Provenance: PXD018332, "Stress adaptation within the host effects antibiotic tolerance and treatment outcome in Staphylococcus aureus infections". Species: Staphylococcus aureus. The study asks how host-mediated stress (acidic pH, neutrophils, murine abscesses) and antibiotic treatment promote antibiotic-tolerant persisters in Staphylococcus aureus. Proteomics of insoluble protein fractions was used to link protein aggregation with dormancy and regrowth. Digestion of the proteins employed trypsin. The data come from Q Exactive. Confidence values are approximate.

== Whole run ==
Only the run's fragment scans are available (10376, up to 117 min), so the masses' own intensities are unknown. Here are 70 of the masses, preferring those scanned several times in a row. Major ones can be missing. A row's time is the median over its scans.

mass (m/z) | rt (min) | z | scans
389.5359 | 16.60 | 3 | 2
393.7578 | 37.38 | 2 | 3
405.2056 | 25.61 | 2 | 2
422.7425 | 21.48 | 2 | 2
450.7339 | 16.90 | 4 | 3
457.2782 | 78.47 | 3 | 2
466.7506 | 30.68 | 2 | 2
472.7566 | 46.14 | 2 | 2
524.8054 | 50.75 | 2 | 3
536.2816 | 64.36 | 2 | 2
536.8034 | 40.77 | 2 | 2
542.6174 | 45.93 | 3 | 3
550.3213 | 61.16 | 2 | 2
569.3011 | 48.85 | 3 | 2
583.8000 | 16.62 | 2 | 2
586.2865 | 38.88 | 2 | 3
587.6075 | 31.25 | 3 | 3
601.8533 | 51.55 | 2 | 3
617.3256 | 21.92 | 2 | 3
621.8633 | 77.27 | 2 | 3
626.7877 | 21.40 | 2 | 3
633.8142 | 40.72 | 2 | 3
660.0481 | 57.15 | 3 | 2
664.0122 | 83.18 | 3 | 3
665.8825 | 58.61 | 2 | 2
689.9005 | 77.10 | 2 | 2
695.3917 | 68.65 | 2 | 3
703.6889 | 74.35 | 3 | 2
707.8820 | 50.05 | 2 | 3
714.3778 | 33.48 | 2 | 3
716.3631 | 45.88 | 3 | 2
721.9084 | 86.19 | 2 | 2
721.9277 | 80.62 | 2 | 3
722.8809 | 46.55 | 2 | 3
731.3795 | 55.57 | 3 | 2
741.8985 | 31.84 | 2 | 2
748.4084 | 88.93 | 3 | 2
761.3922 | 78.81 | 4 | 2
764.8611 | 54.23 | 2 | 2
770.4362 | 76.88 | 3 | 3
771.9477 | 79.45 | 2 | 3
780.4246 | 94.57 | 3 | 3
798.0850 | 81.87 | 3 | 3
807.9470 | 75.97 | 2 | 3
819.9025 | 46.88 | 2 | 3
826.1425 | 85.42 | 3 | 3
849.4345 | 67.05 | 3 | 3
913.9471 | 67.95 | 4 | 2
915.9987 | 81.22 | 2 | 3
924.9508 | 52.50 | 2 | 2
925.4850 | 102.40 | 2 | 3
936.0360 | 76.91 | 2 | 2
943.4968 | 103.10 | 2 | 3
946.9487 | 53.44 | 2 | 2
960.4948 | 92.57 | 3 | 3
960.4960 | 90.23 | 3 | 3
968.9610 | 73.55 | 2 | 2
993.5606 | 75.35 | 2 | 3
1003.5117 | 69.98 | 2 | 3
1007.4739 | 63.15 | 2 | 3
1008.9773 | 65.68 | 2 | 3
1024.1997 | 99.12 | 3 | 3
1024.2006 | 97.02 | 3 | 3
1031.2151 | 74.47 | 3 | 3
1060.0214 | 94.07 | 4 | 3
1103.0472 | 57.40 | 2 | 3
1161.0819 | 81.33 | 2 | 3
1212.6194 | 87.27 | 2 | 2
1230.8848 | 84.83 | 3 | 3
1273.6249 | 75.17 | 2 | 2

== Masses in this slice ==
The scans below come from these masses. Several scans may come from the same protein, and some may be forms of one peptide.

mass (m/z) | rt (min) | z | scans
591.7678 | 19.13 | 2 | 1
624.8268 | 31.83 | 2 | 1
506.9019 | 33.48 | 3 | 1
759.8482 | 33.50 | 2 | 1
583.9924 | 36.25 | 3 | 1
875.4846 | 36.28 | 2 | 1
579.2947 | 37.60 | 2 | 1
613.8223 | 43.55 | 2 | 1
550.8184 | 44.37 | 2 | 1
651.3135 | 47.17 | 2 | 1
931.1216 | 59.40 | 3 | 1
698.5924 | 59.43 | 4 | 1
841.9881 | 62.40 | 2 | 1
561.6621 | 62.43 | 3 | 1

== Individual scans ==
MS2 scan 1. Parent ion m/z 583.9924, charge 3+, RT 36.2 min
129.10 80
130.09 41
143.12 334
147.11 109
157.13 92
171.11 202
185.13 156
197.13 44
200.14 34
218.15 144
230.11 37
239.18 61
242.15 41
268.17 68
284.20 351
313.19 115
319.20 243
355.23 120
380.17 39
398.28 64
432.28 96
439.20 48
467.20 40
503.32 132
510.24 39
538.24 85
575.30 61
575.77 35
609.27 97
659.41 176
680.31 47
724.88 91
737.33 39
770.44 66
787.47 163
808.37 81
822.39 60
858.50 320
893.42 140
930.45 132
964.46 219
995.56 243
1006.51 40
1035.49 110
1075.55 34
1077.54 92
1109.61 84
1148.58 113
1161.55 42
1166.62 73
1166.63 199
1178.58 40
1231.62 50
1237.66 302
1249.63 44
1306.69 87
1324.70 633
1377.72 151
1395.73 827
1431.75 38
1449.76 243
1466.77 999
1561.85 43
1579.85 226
Ion assignments:
| m/z | ion |
|---|---|
| 129.10 | y1-H2O |
| 130.09 | y1-NH3 |
| 143.12 | a2 |
| 147.11 | y1 |
| 157.13 | int. IA-CO |
| 171.11 | b2 |
| 185.13 | int. IA |
| 200.14 | y2-H2O |
| 218.15 | y2 |
| 230.11 | int. AAS |
| 284.20 | b3 |
| 319.20 | y3 |
| 355.23 | b4 |
| 380.17 | int. AGNH |
| 432.28 | y4 |
| 503.32 | y5 |
| 575.30 | y12-NH3²⁺ |
| 659.41 | y7 |
| 724.88 | y16-H2O²⁺ |
| 770.44 | y8-NH3 |
| 787.47 | y8 |
| 858.50 | y9 |
| 995.56 | y10 |
| 1109.61 | y11 |
| 1148.58 | b13 |
| 1166.63 | y12 |
| 1237.66 | y13 |
| 1306.69 | y14-H2O |
| 1324.70 | y14 |
| 1377.72 | y15-H2O |
| 1395.73 | y15 |
| 1449.76 | y16-NH3 |
| 1466.77 | y16 |
| 1561.85 | y17-H2O |
| 1579.85 | y17 |
Proposed peptide: GIIAASAGNHAQGVALTAK
Match confidence: high
Protein: L-threonine dehydratase catabolic TdcB (ilvA_1, X5DUS6)

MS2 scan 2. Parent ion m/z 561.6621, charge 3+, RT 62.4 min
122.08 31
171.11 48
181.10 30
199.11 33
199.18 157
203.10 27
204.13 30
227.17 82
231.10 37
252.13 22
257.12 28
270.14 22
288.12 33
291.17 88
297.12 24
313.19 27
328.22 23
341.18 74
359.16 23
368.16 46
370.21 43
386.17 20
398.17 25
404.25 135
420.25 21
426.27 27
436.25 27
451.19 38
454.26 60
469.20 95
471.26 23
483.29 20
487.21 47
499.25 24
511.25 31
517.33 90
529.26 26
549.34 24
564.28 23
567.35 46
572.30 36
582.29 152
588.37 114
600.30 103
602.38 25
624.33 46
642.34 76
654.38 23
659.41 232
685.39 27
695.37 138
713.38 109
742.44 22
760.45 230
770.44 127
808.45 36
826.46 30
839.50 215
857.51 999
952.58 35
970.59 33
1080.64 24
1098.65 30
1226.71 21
Ion assignments:
| m/z | ion |
|---|---|
| 171.11 | int. PT-CO |
| 181.10 | int. PT-H2O |
| 199.11 | int. PT |
| 199.18 | a2 |
| 203.10 | int. TE-CO |
| 204.13 | y2 |
| 227.17 | b2 |
| 231.10 | int. TE |
| 252.13 | int. PTA-H2O |
| 257.12 | int. GAGA |
| 270.14 | int. PTA |
| 288.12 | int. TEG |
| 291.17 | y3 |
| 313.19 | int. AGAL |
| 328.22 | b3 |
| 341.18 | int. PTAA |
| 359.16 | int. TEGA |
| 404.25 | y4 |
| 420.25 | y9-H2O²⁺ |
| 454.26 | int. PTAAI |
| 517.33 | y5 |
| 567.35 | int. PTAAIL |
| 588.37 | y6 |
| 624.33 | b7-H2O |
| 642.34 | b7 |
| 659.41 | y7 |
| 685.39 | a8 |
| 695.37 | b8-H2O |
| 713.38 | b8 |
| 742.44 | y8-H2O |
| 760.45 | y8 |
| 808.45 | b9-H2O |
| 826.46 | b9 |
| 839.50 | y9-H2O |
| 857.51 | y9 |
| 952.58 | y10-H2O |
| 970.59 | y10 |
| 1080.64 | y12-H2O |
| 1098.65 | y12 |
| 1226.71 | y14 |
Proposed peptide: IITEGAGALPTAAILSGK
Match confidence: high
Protein: L-threonine dehydratase catabolic TdcB (ilvA_1, X5DUS6)

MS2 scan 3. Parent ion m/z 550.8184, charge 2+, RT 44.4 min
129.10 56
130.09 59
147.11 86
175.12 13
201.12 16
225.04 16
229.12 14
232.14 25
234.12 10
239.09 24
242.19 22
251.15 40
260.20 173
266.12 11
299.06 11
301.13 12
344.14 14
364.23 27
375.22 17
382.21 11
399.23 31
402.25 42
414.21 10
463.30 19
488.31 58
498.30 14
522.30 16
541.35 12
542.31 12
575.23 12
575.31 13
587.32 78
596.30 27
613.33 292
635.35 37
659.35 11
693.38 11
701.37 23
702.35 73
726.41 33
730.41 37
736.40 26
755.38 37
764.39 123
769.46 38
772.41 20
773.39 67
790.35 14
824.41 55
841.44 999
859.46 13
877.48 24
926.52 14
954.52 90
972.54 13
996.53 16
Ion assignments: no assignments
Proposed peptide: unassigned

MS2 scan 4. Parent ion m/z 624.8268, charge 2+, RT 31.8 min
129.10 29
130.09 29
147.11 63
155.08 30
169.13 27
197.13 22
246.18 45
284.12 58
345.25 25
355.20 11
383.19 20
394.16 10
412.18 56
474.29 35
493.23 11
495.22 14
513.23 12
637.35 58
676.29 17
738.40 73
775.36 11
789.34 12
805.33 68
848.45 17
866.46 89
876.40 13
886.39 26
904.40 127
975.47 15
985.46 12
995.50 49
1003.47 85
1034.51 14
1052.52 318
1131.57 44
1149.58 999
Ion assignments:
| m/z | ion |
|---|---|
| 129.10 | y1-H2O |
| 130.09 | y1-NH3 |
| 147.11 | y1 |
| 155.08 | int. PG |
| 169.13 | a2 |
| 197.13 | b2 |
| 246.18 | y2 |
| 284.12 | int. PGE |
| 345.25 | y3 |
| 355.20 | a4 |
| 383.19 | b4 |
| 394.16 | int. TYE |
| 412.18 | int. PGEQ |
| 474.29 | y4 |
| 493.23 | int. TYEV |
| 513.23 | int. PGEQT |
| 637.35 | y5 |
| 676.29 | int. PGEQTY |
| 738.40 | y6 |
| 775.36 | b7 |
| 848.45 | y7-H2O |
| 866.46 | y7 |
| 876.40 | a8 |
| 886.39 | b8-H2O |
| 904.40 | b8 |
| 975.47 | a9 |
| 985.46 | b9-H2O |
| 995.50 | y8 |
| 1003.47 | b9 |
| 1034.51 | y9-H2O |
| 1052.52 | y9 |
| 1131.57 | y10-H2O |
| 1149.58 | y10 |
Proposed peptide: VPGEQTYEVVK
Match confidence: high
Protein: L-threonine dehydratase catabolic TdcB (ilvA_1, X5DUS6)

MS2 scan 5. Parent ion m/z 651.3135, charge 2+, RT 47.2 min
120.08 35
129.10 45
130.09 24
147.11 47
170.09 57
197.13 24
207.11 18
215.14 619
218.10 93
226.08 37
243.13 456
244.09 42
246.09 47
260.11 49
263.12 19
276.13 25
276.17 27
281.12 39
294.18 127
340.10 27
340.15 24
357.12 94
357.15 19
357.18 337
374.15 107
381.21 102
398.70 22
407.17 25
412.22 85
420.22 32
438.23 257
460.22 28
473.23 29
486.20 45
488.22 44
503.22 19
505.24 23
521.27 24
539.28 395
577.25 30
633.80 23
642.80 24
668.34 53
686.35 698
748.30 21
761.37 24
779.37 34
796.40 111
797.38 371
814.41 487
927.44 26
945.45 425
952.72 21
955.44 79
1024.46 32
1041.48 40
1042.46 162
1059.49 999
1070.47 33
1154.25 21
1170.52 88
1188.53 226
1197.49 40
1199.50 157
Ion assignments:
| m/z | ion |
|---|---|
| 120.08 | immonium F |
| 129.10 | y1-H2O |
| 130.09 | y1-NH3 |
| 147.11 | y1 |
| 215.14 | a2 |
| 218.10 | int. NM-CO |
| 226.08 | int. EN-H2O |
| 243.13 | b2 |
| 244.09 | int. EN |
| 246.09 | int. NM |
| 260.11 | int. MQ |
| 276.13 | int. QF |
| 276.17 | y2-H2O |
| 294.18 | y2 |
| 340.15 | b3-NH3 |
| 357.18 | b3 |
| 374.15 | int. NMQ |
| 381.21 | y3 |
| 398.70 | y7-H2O²⁺ |
| 407.17 | int. MQF |
| 420.22 | y4-H2O |
| 438.23 | y4 |
| 460.22 | a4 |
| 473.23 | y8²⁺ |
| 488.22 | b4 |
| 521.27 | y5-H2O |
| 539.28 | y5 |
| 642.80 | p-NH3²⁺ |
| 668.34 | y6-H2O |
| 686.35 | y6 |
| 796.40 | y7-H2O |
| 797.38 | y7-NH3 |
| 814.41 | y7 |
| 927.44 | y8-H2O |
| 945.45 | y8 |
| 1041.48 | y9-H2O |
| 1042.46 | y9-NH3 |
| 1059.49 | y9 |
| 1170.52 | y10-H2O |
| 1188.53 | y10 |
Proposed peptide: LENMQFTGSFK
Match confidence: high
Protein: L-threonine dehydratase catabolic TdcB (ilvA_1, X5DUS6)

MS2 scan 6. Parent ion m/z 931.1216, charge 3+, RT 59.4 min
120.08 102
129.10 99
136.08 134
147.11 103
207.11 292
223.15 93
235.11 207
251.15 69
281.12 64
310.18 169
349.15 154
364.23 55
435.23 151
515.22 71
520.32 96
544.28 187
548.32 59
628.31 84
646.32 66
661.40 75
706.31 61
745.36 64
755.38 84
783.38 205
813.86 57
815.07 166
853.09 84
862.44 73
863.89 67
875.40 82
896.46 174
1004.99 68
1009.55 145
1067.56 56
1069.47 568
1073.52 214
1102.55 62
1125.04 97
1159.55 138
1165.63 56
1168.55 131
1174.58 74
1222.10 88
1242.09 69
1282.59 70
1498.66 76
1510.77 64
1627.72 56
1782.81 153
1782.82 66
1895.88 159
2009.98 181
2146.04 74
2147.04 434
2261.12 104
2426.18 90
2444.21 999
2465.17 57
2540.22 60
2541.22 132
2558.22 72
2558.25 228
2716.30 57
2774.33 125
Ion assignments:
| m/z | ion |
|---|---|
| 120.08 | immonium F |
| 129.10 | y1-H2O |
| 136.08 | immonium Y |
| 147.11 | y1 |
| 207.11 | a2 |
| 223.15 | int. IH-CO |
| 235.11 | b2 |
| 251.15 | int. IH |
| 310.18 | y2 |
| 349.15 | b3 |
| 364.23 | int. IHI |
| 435.23 | int. PSIH |
| 515.22 | b5-H2O |
| 544.28 | y4 |
| 548.32 | int. PSIHI |
| 628.31 | b6-H2O |
| 646.32 | b6 |
| 661.40 | int. PSIHII |
| 706.31 | y12²⁺ |
| 755.38 | b14²⁺ |
| 783.38 | b7 |
| 813.86 | y14²⁺ |
| 815.07 | y22³⁺ |
| 853.09 | y23³⁺ |
| 875.40 | y7 |
| 896.46 | b8 |
| 1004.99 | y18²⁺ |
| 1009.55 | b9 |
| 1069.47 | y9 |
| 1073.52 | y19²⁺ |
| 1159.55 | b22-NH3²⁺ |
| 1165.63 | b11 |
| 1168.55 | y10 |
| 1222.10 | y22²⁺ |
| 1282.59 | y11 |
| 1498.66 | y13 |
| 1782.81 | y16 |
| 1895.88 | y17 |
| 2146.04 | y19 |
| 2426.18 | y22-NH3 |
| 2465.17 | b23-NH3 |
| 2540.22 | y23-NH3 |
| 2541.22 | y23-NH3 13C |
Proposed peptide: SFNPSIHIIGVQSENVHGMAESFYK
Match confidence: high
Protein: L-threonine dehydratase catabolic TdcB (ilvA_1, X5DUS6)

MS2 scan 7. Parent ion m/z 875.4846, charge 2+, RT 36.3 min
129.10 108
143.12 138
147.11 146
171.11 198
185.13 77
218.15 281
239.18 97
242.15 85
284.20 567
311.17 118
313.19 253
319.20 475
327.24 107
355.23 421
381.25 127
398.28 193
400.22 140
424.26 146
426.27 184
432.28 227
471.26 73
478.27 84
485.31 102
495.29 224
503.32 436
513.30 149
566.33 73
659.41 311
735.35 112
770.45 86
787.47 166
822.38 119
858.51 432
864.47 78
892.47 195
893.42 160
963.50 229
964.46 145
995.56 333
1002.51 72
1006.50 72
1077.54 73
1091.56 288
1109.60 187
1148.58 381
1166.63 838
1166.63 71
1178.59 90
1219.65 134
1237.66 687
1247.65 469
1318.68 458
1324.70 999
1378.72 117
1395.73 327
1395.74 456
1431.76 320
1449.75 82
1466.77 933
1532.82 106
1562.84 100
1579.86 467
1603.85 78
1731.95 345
Same neutral mass as scan 1, at another charge and at about the same time. The peaks in common include scan 1's y10, y11, y12, y13, y14, y15, y16 and y17.
Ion assignments:
| m/z | ion |
|---|---|
| 129.10 | y1-H2O |
| 143.12 | a2 |
| 147.11 | y1 |
| 171.11 | b2 |
| 185.13 | int. IA |
| 218.15 | y2 |
| 284.20 | b3 |
| 319.20 | y3 |
| 327.24 | a4 |
| 355.23 | b4 |
| 398.28 | a5 |
| 426.27 | b5 |
| 432.28 | y4 |
| 485.31 | y5-H2O |
| 495.29 | b6-H2O |
| 503.32 | y5 |
| 513.30 | b6 |
| 566.33 | b7-H2O |
| 659.41 | y7 |
| 770.45 | y8-NH3 |
| 787.47 | y8 |
| 858.51 | y9 |
| 864.47 | a10 |
| 892.47 | b10 |
| 963.50 | b11 |
| 995.56 | y10 |
| 1091.56 | b12 |
| 1109.60 | y11 |
| 1148.58 | b13 |
| 1166.63 | y12 |
| 1219.65 | y13-H2O |
| 1237.66 | y13 |
| 1247.65 | b14 |
| 1318.68 | b15 |
| 1324.70 | y14 |
| 1378.72 | y15-NH3 |
| 1395.74 | y15 |
| 1431.76 | b16 |
| 1449.75 | y16-NH3 |
| 1466.77 | y16 |
| 1532.82 | b17 |
| 1579.86 | y17 |
| 1603.85 | b18 |
Proposed peptide: GIIAASAGNHAQGVALTAK
Match confidence: high
Protein: L-threonine dehydratase catabolic TdcB (ilvA_1, X5DUS6)

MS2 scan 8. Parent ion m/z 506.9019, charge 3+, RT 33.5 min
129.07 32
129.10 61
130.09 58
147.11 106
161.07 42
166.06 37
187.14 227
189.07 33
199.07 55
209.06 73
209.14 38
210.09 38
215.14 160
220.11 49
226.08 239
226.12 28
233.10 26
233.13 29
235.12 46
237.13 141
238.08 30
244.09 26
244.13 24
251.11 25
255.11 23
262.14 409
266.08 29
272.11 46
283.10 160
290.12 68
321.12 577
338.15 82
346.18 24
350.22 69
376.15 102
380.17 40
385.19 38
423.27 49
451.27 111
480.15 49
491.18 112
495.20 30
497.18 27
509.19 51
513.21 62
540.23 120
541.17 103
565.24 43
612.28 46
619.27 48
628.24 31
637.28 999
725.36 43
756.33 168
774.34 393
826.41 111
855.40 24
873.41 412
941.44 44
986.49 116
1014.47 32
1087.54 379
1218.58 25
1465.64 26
Ion assignments:
| m/z | ion |
|---|---|
| 129.10 | y1-H2O |
| 130.09 | y1-NH3 |
| 147.11 | y1 |
| 161.07 | int. GM-CO |
| 187.14 | int. TI-CO |
| 189.07 | int. GM |
| 209.14 | int. VH-CO |
| 215.14 | int. TI |
| 226.08 | b2-H2O |
| 233.10 | int. MT |
| 235.12 | int. HP |
| 237.13 | int. VH |
| 244.09 | b2 |
| 244.13 | y2-H2O |
| 262.14 | y2 |
| 272.11 | int. GMT-H2O |
| 283.10 | b3-H2O |
| 290.12 | int. GMT |
| 346.18 | int. MTI |
| 350.22 | int. IVH |
| 376.15 | int. PYD |
| 451.27 | int. TIVH |
| 491.18 | int. PYDD |
| 513.21 | int. HPYD |
| 540.23 | y4 |
| 619.27 | y5-H2O |
| 637.28 | y5 |
| 756.33 | y6-H2O |
| 774.34 | y6 |
| 855.40 | y7-H2O |
| 873.41 | y7 |
| 986.49 | y8 |
| 1087.54 | y9 |
| 1218.58 | y10 |
Proposed peptide: ENGMTIVHPYDDK
Match confidence: high
Protein: L-threonine dehydratase catabolic TdcB (ilvA_1, X5DUS6)

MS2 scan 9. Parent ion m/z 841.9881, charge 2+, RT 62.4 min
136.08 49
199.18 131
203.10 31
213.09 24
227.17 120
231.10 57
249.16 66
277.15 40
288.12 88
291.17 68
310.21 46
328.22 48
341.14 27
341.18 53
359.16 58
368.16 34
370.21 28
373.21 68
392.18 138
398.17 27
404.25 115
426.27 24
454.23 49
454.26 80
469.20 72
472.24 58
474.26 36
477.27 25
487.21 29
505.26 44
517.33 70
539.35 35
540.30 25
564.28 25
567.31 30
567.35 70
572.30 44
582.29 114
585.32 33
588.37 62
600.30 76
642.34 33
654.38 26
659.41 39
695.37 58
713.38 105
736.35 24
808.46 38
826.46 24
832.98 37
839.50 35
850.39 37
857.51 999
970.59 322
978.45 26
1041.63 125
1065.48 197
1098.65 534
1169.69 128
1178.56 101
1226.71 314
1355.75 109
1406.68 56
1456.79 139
Same neutral mass as scan 2, in a different charge state and at about the same time. Recurring here: that scan's y4, y5, y6, y7, y9, y10, y12 and y14.
Ion assignments:
| m/z | ion |
|---|---|
| 199.18 | a2 |
| 203.10 | int. TE-CO |
| 213.09 | int. TE-H2O |
| 227.17 | b2 |
| 231.10 | int. TE |
| 288.12 | int. TEG |
| 291.17 | y3 |
| 310.21 | b3-H2O |
| 328.22 | b3 |
| 341.18 | int. PTAA |
| 359.16 | int. TEGA |
| 404.25 | y4 |
| 454.26 | int. PTAAI |
| 517.33 | y5 |
| 567.31 | b6-H2O |
| 567.35 | int. PTAAIL |
| 585.32 | b6 |
| 588.37 | y6 |
| 642.34 | b7 |
| 659.41 | y7 |
| 695.37 | b8-H2O |
| 713.38 | b8 |
| 808.46 | b9-H2O |
| 826.46 | b9 |
| 832.98 | p-H2O²⁺ |
| 839.50 | y9-H2O |
| 857.51 | y9 |
| 970.59 | y10 |
| 1041.63 | y11 |
| 1098.65 | y12 |
| 1169.69 | y13 |
| 1226.71 | y14 |
| 1355.75 | y15 |
| 1456.79 | y16 |
Proposed peptide: IITEGAGALPTAAILSGK
Match confidence: high
Protein: L-threonine dehydratase catabolic TdcB (ilvA_1, X5DUS6)
Probably mixed in: YLDLLSQNFDTPEK [z=2] - b2 277.15, y3 373.21, b3 392.18, y4 474.26, b4 505.26, y6 736.35, y7 850.39, y8 978.45, y9 1065.48, y10 1178.56, y12 1406.68

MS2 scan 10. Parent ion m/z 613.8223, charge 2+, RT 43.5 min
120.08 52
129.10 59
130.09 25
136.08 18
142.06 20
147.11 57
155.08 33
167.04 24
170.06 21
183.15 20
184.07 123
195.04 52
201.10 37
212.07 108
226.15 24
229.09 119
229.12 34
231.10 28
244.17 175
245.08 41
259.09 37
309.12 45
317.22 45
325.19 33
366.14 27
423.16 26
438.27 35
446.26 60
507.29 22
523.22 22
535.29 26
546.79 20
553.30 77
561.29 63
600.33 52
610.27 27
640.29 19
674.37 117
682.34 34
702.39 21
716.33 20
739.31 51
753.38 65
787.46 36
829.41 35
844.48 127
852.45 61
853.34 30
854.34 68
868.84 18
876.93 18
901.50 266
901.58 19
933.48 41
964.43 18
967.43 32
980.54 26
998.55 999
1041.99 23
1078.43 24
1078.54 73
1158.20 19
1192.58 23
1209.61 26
Ion assignments:
| m/z | ion |
|---|---|
| 129.10 | y1-H2O |
| 130.09 | y1-NH3 |
| 147.11 | y1 |
| 155.08 | int. PG |
| 201.10 | a2 |
| 212.07 | b2-NH3 |
| 229.09 | b2 |
| 229.12 | int. LD |
| 245.08 | int. DE |
| 309.12 | b3-NH3 |
| 317.22 | y3 |
| 325.19 | int. PGGL |
| 366.14 | b4-NH3 |
| 423.16 | b5-NH3 |
| 438.27 | int. PGGLL |
| 446.26 | y4 |
| 553.30 | int. PGGLLD |
| 561.29 | y5 |
| 674.37 | y6 |
| 787.46 | y7 |
| 844.48 | y8 |
| 901.50 | y9 |
| 964.43 | b10-NH3 |
| 980.54 | y10-H2O |
| 998.55 | y10 |
Proposed peptide: NNPGGLLDEAVK
Match confidence: high
Protein: Probable CtpA-like serine protease (ctpA, A0AAN1ZN32)

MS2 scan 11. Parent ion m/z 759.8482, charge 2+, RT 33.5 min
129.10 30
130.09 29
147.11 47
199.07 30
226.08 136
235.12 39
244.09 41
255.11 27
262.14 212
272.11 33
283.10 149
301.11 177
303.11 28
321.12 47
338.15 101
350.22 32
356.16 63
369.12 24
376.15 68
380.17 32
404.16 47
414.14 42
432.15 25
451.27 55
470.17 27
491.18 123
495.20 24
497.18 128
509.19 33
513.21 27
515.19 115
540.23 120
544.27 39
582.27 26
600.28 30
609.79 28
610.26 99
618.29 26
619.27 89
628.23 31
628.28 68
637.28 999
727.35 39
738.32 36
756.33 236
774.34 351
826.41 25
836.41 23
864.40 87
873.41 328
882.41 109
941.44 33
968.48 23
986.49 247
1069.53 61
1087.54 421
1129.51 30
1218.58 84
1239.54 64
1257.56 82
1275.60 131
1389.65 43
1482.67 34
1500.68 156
Same neutral mass as scan 8, at another charge and at about the same time. The peaks in common include scan 8's y2, y4, y5, y6, y7, y8, y9 and y10.
Ion assignments:
| m/z | ion |
|---|---|
| 129.10 | y1-H2O |
| 130.09 | y1-NH3 |
| 147.11 | y1 |
| 226.08 | b2-H2O |
| 235.12 | int. HP |
| 244.09 | b2 |
| 262.14 | y2 |
| 283.10 | b3-H2O |
| 301.11 | b3 |
| 303.11 | int. NGM |
| 350.22 | int. IVH |
| 376.15 | int. PYD |
| 404.16 | a4 |
| 414.14 | b4-H2O |
| 432.15 | b4 |
| 451.27 | int. TIVH |
| 491.18 | int. PYDD |
| 513.21 | int. HPYD |
| 515.19 | b5-H2O |
| 540.23 | y4 |
| 544.27 | y9²⁺ |
| 609.79 | y10²⁺ |
| 619.27 | y5-H2O |
| 628.28 | b6-H2O |
| 637.28 | y5 |
| 727.35 | b7-H2O |
| 756.33 | y6-H2O |
| 774.34 | y6 |
| 864.40 | b8-H2O |
| 873.41 | y7 |
| 882.41 | b8 |
| 968.48 | y8-H2O |
| 986.49 | y8 |
| 1069.53 | y9-H2O |
| 1087.54 | y9 |
| 1218.58 | y10 |
| 1239.54 | b11-H2O |
| 1257.56 | b11 |
| 1275.60 | y11 |
| 1389.65 | y12 |
Proposed peptide: ENGMTIVHPYDDK
Match confidence: high
Protein: L-threonine dehydratase catabolic TdcB (ilvA_1, X5DUS6)

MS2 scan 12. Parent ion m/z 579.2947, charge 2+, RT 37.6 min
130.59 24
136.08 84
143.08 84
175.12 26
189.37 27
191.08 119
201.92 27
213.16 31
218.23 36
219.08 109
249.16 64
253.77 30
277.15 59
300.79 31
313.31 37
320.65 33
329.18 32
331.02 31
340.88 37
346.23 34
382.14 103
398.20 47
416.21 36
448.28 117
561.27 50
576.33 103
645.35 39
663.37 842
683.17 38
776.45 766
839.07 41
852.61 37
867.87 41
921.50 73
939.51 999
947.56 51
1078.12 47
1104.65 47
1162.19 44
Ion assignments:
| m/z | ion |
|---|---|
| 136.08 | immonium Y |
| 191.08 | a2 |
| 219.08 | b2 |
| 249.16 | int. YL-CO |
| 277.15 | int. YL |
| 329.18 | int. LSQ |
| 382.14 | b3 |
| 416.21 | int. LSQS |
| 448.28 | y4 |
| 576.33 | y5 |
| 645.35 | y6-H2O |
| 663.37 | y6 |
| 776.45 | y7 |
| 921.50 | y8-H2O |
| 939.51 | y8 |
Proposed peptide: SMYLSQSITK
Match confidence: high
Protein: L-threonine dehydratase catabolic TdcB (ilvA_1, X5DUS6)

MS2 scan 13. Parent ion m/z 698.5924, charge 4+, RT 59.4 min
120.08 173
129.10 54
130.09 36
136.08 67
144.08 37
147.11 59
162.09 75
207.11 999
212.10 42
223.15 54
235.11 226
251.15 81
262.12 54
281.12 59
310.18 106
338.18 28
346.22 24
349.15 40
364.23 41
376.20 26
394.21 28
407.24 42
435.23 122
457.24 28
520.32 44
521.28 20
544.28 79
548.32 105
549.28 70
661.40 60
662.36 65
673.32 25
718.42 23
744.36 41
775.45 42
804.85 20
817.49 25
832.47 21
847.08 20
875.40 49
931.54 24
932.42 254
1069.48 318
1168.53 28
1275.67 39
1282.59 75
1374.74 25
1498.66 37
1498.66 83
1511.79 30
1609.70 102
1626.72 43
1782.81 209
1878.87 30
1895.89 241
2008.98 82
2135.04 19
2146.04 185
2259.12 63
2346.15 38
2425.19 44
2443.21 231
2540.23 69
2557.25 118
Same neutral mass as scan 6, at another charge and at about the same time. The peaks in common include that scan's y7, y9, y10, y11, y13, y16, y17 and y19.
Ion assignments:
| m/z | ion |
|---|---|
| 120.08 | immonium F |
| 129.10 | y1-H2O |
| 130.09 | y1-NH3 |
| 136.08 | immonium Y |
| 147.11 | y1 |
| 207.11 | a2 |
| 212.10 | int. NP |
| 223.15 | int. IH-CO |
| 235.11 | b2 |
| 251.15 | int. IH |
| 262.12 | int. FN |
| 310.18 | y2 |
| 338.18 | int. SIH |
| 349.15 | b3 |
| 364.23 | int. IHI |
| 435.23 | int. PSIH |
| 457.24 | y3 |
| 544.28 | y4 |
| 548.32 | int. PSIHI |
| 661.40 | int. PSIHII |
| 673.32 | y5 |
| 744.36 | y6 |
| 804.85 | y14-H2O²⁺ |
| 875.40 | y7 |
| 932.42 | y8 |
| 1069.48 | y9 |
| 1168.53 | y10 |
| 1282.59 | y11 |
| 1498.66 | y13 |
| 1609.70 | y14-NH3 |
| 1626.72 | y14 |
| 1782.81 | y16 |
| 1878.87 | y17-NH3 |
| 1895.89 | y17 |
| 2008.98 | y18 |
| 2146.04 | y19 |
| 2259.12 | y20 |
| 2346.15 | y21 |
| 2425.19 | y22-H2O |
| 2443.21 | y22 |
| 2540.23 | y23-NH3 |
| 2557.25 | y23 |
Proposed peptide: SFNPSIHIIGVQSENVHGMAESFYK
Match confidence: high
Protein: L-threonine dehydratase catabolic TdcB (ilvA_1, X5DUS6)

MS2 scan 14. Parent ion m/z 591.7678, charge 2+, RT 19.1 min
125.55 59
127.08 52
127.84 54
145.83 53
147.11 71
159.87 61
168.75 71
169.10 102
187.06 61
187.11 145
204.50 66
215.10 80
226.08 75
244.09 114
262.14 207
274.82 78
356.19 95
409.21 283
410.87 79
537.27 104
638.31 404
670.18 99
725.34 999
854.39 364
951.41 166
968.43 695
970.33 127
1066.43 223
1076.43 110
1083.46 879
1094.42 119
Ion assignments:
| m/z | ion |
|---|---|
| 147.11 | y1 |
| 187.11 | a2 |
| 215.10 | b2 |
| 226.08 | int. NE-H2O |
| 244.09 | int. NE |
| 262.14 | y2 |
| 409.21 | y3 |
| 537.27 | y4 |
| 638.31 | y5 |
| 725.34 | y6 |
| 854.39 | y7 |
| 951.41 | y8-NH3 |
| 968.43 | y8 |
| 1066.43 | y9-NH3 |
| 1083.46 | y9 |
Proposed peptide: VDNESTQFDK
Match confidence: high
Protein: Probable CtpA-like serine protease (ctpA, A0AAN1ZN32)

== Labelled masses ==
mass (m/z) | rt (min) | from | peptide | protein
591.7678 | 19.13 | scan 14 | VDNESTQFDK | ctpA
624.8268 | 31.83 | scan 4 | VPGEQTYEVVK | L-threonine dehydratase catabolic TdcB (X5DUS6)
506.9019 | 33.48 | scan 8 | ENGMTIVHPYDDK | L-threonine dehydratase catabolic TdcB (X5DUS6)
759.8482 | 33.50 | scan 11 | ENGMTIVHPYDDK | L-threonine dehydratase catabolic TdcB (X5DUS6)
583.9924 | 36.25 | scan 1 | GIIAASAGNHAQGVALTAK | L-threonine dehydratase catabolic TdcB (X5DUS6)
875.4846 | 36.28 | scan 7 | GIIAASAGNHAQGVALTAK | L-threonine dehydratase catabolic TdcB (X5DUS6)
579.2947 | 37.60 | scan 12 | SMYLSQSITK | L-threonine dehydratase catabolic TdcB (X5DUS6)
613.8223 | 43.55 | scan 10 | NNPGGLLDEAVK | ctpA
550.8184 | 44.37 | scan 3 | unassigned | -
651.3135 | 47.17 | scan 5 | LENMQFTGSFK | L-threonine dehydratase catabolic TdcB (X5DUS6)
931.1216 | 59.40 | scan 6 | SFNPSIHIIGVQSENVHGMAESFYK | L-threonine dehydratase catabolic TdcB (X5DUS6)
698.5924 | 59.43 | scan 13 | SFNPSIHIIGVQSENVHGMAESFYK | L-threonine dehydratase catabolic TdcB (X5DUS6)
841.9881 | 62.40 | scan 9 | IITEGAGALPTAAILSGK | L-threonine dehydratase catabolic TdcB (X5DUS6)
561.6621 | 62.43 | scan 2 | IITEGAGALPTAAILSGK | L-threonine dehydratase catabolic TdcB (X5DUS6)

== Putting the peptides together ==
- Scans 1, 2, 4, 5, 6, 7, 8, 9, 11, 12 and 13: 7 peptides of L-threonine dehydratase catabolic TdcB (ilvA_1, X5DUS6). These scans cover residues 38-47, 54-64, 83-101, 150-162, 204-228, 248-258 and 285-302 of its 346 residues.
- Scans 10 and 14: 2 peptides of Probable CtpA-like serine protease (ctpA, A0AAN1ZN32). These scans cover residues 269-280 and 435-444 of its 496 residues.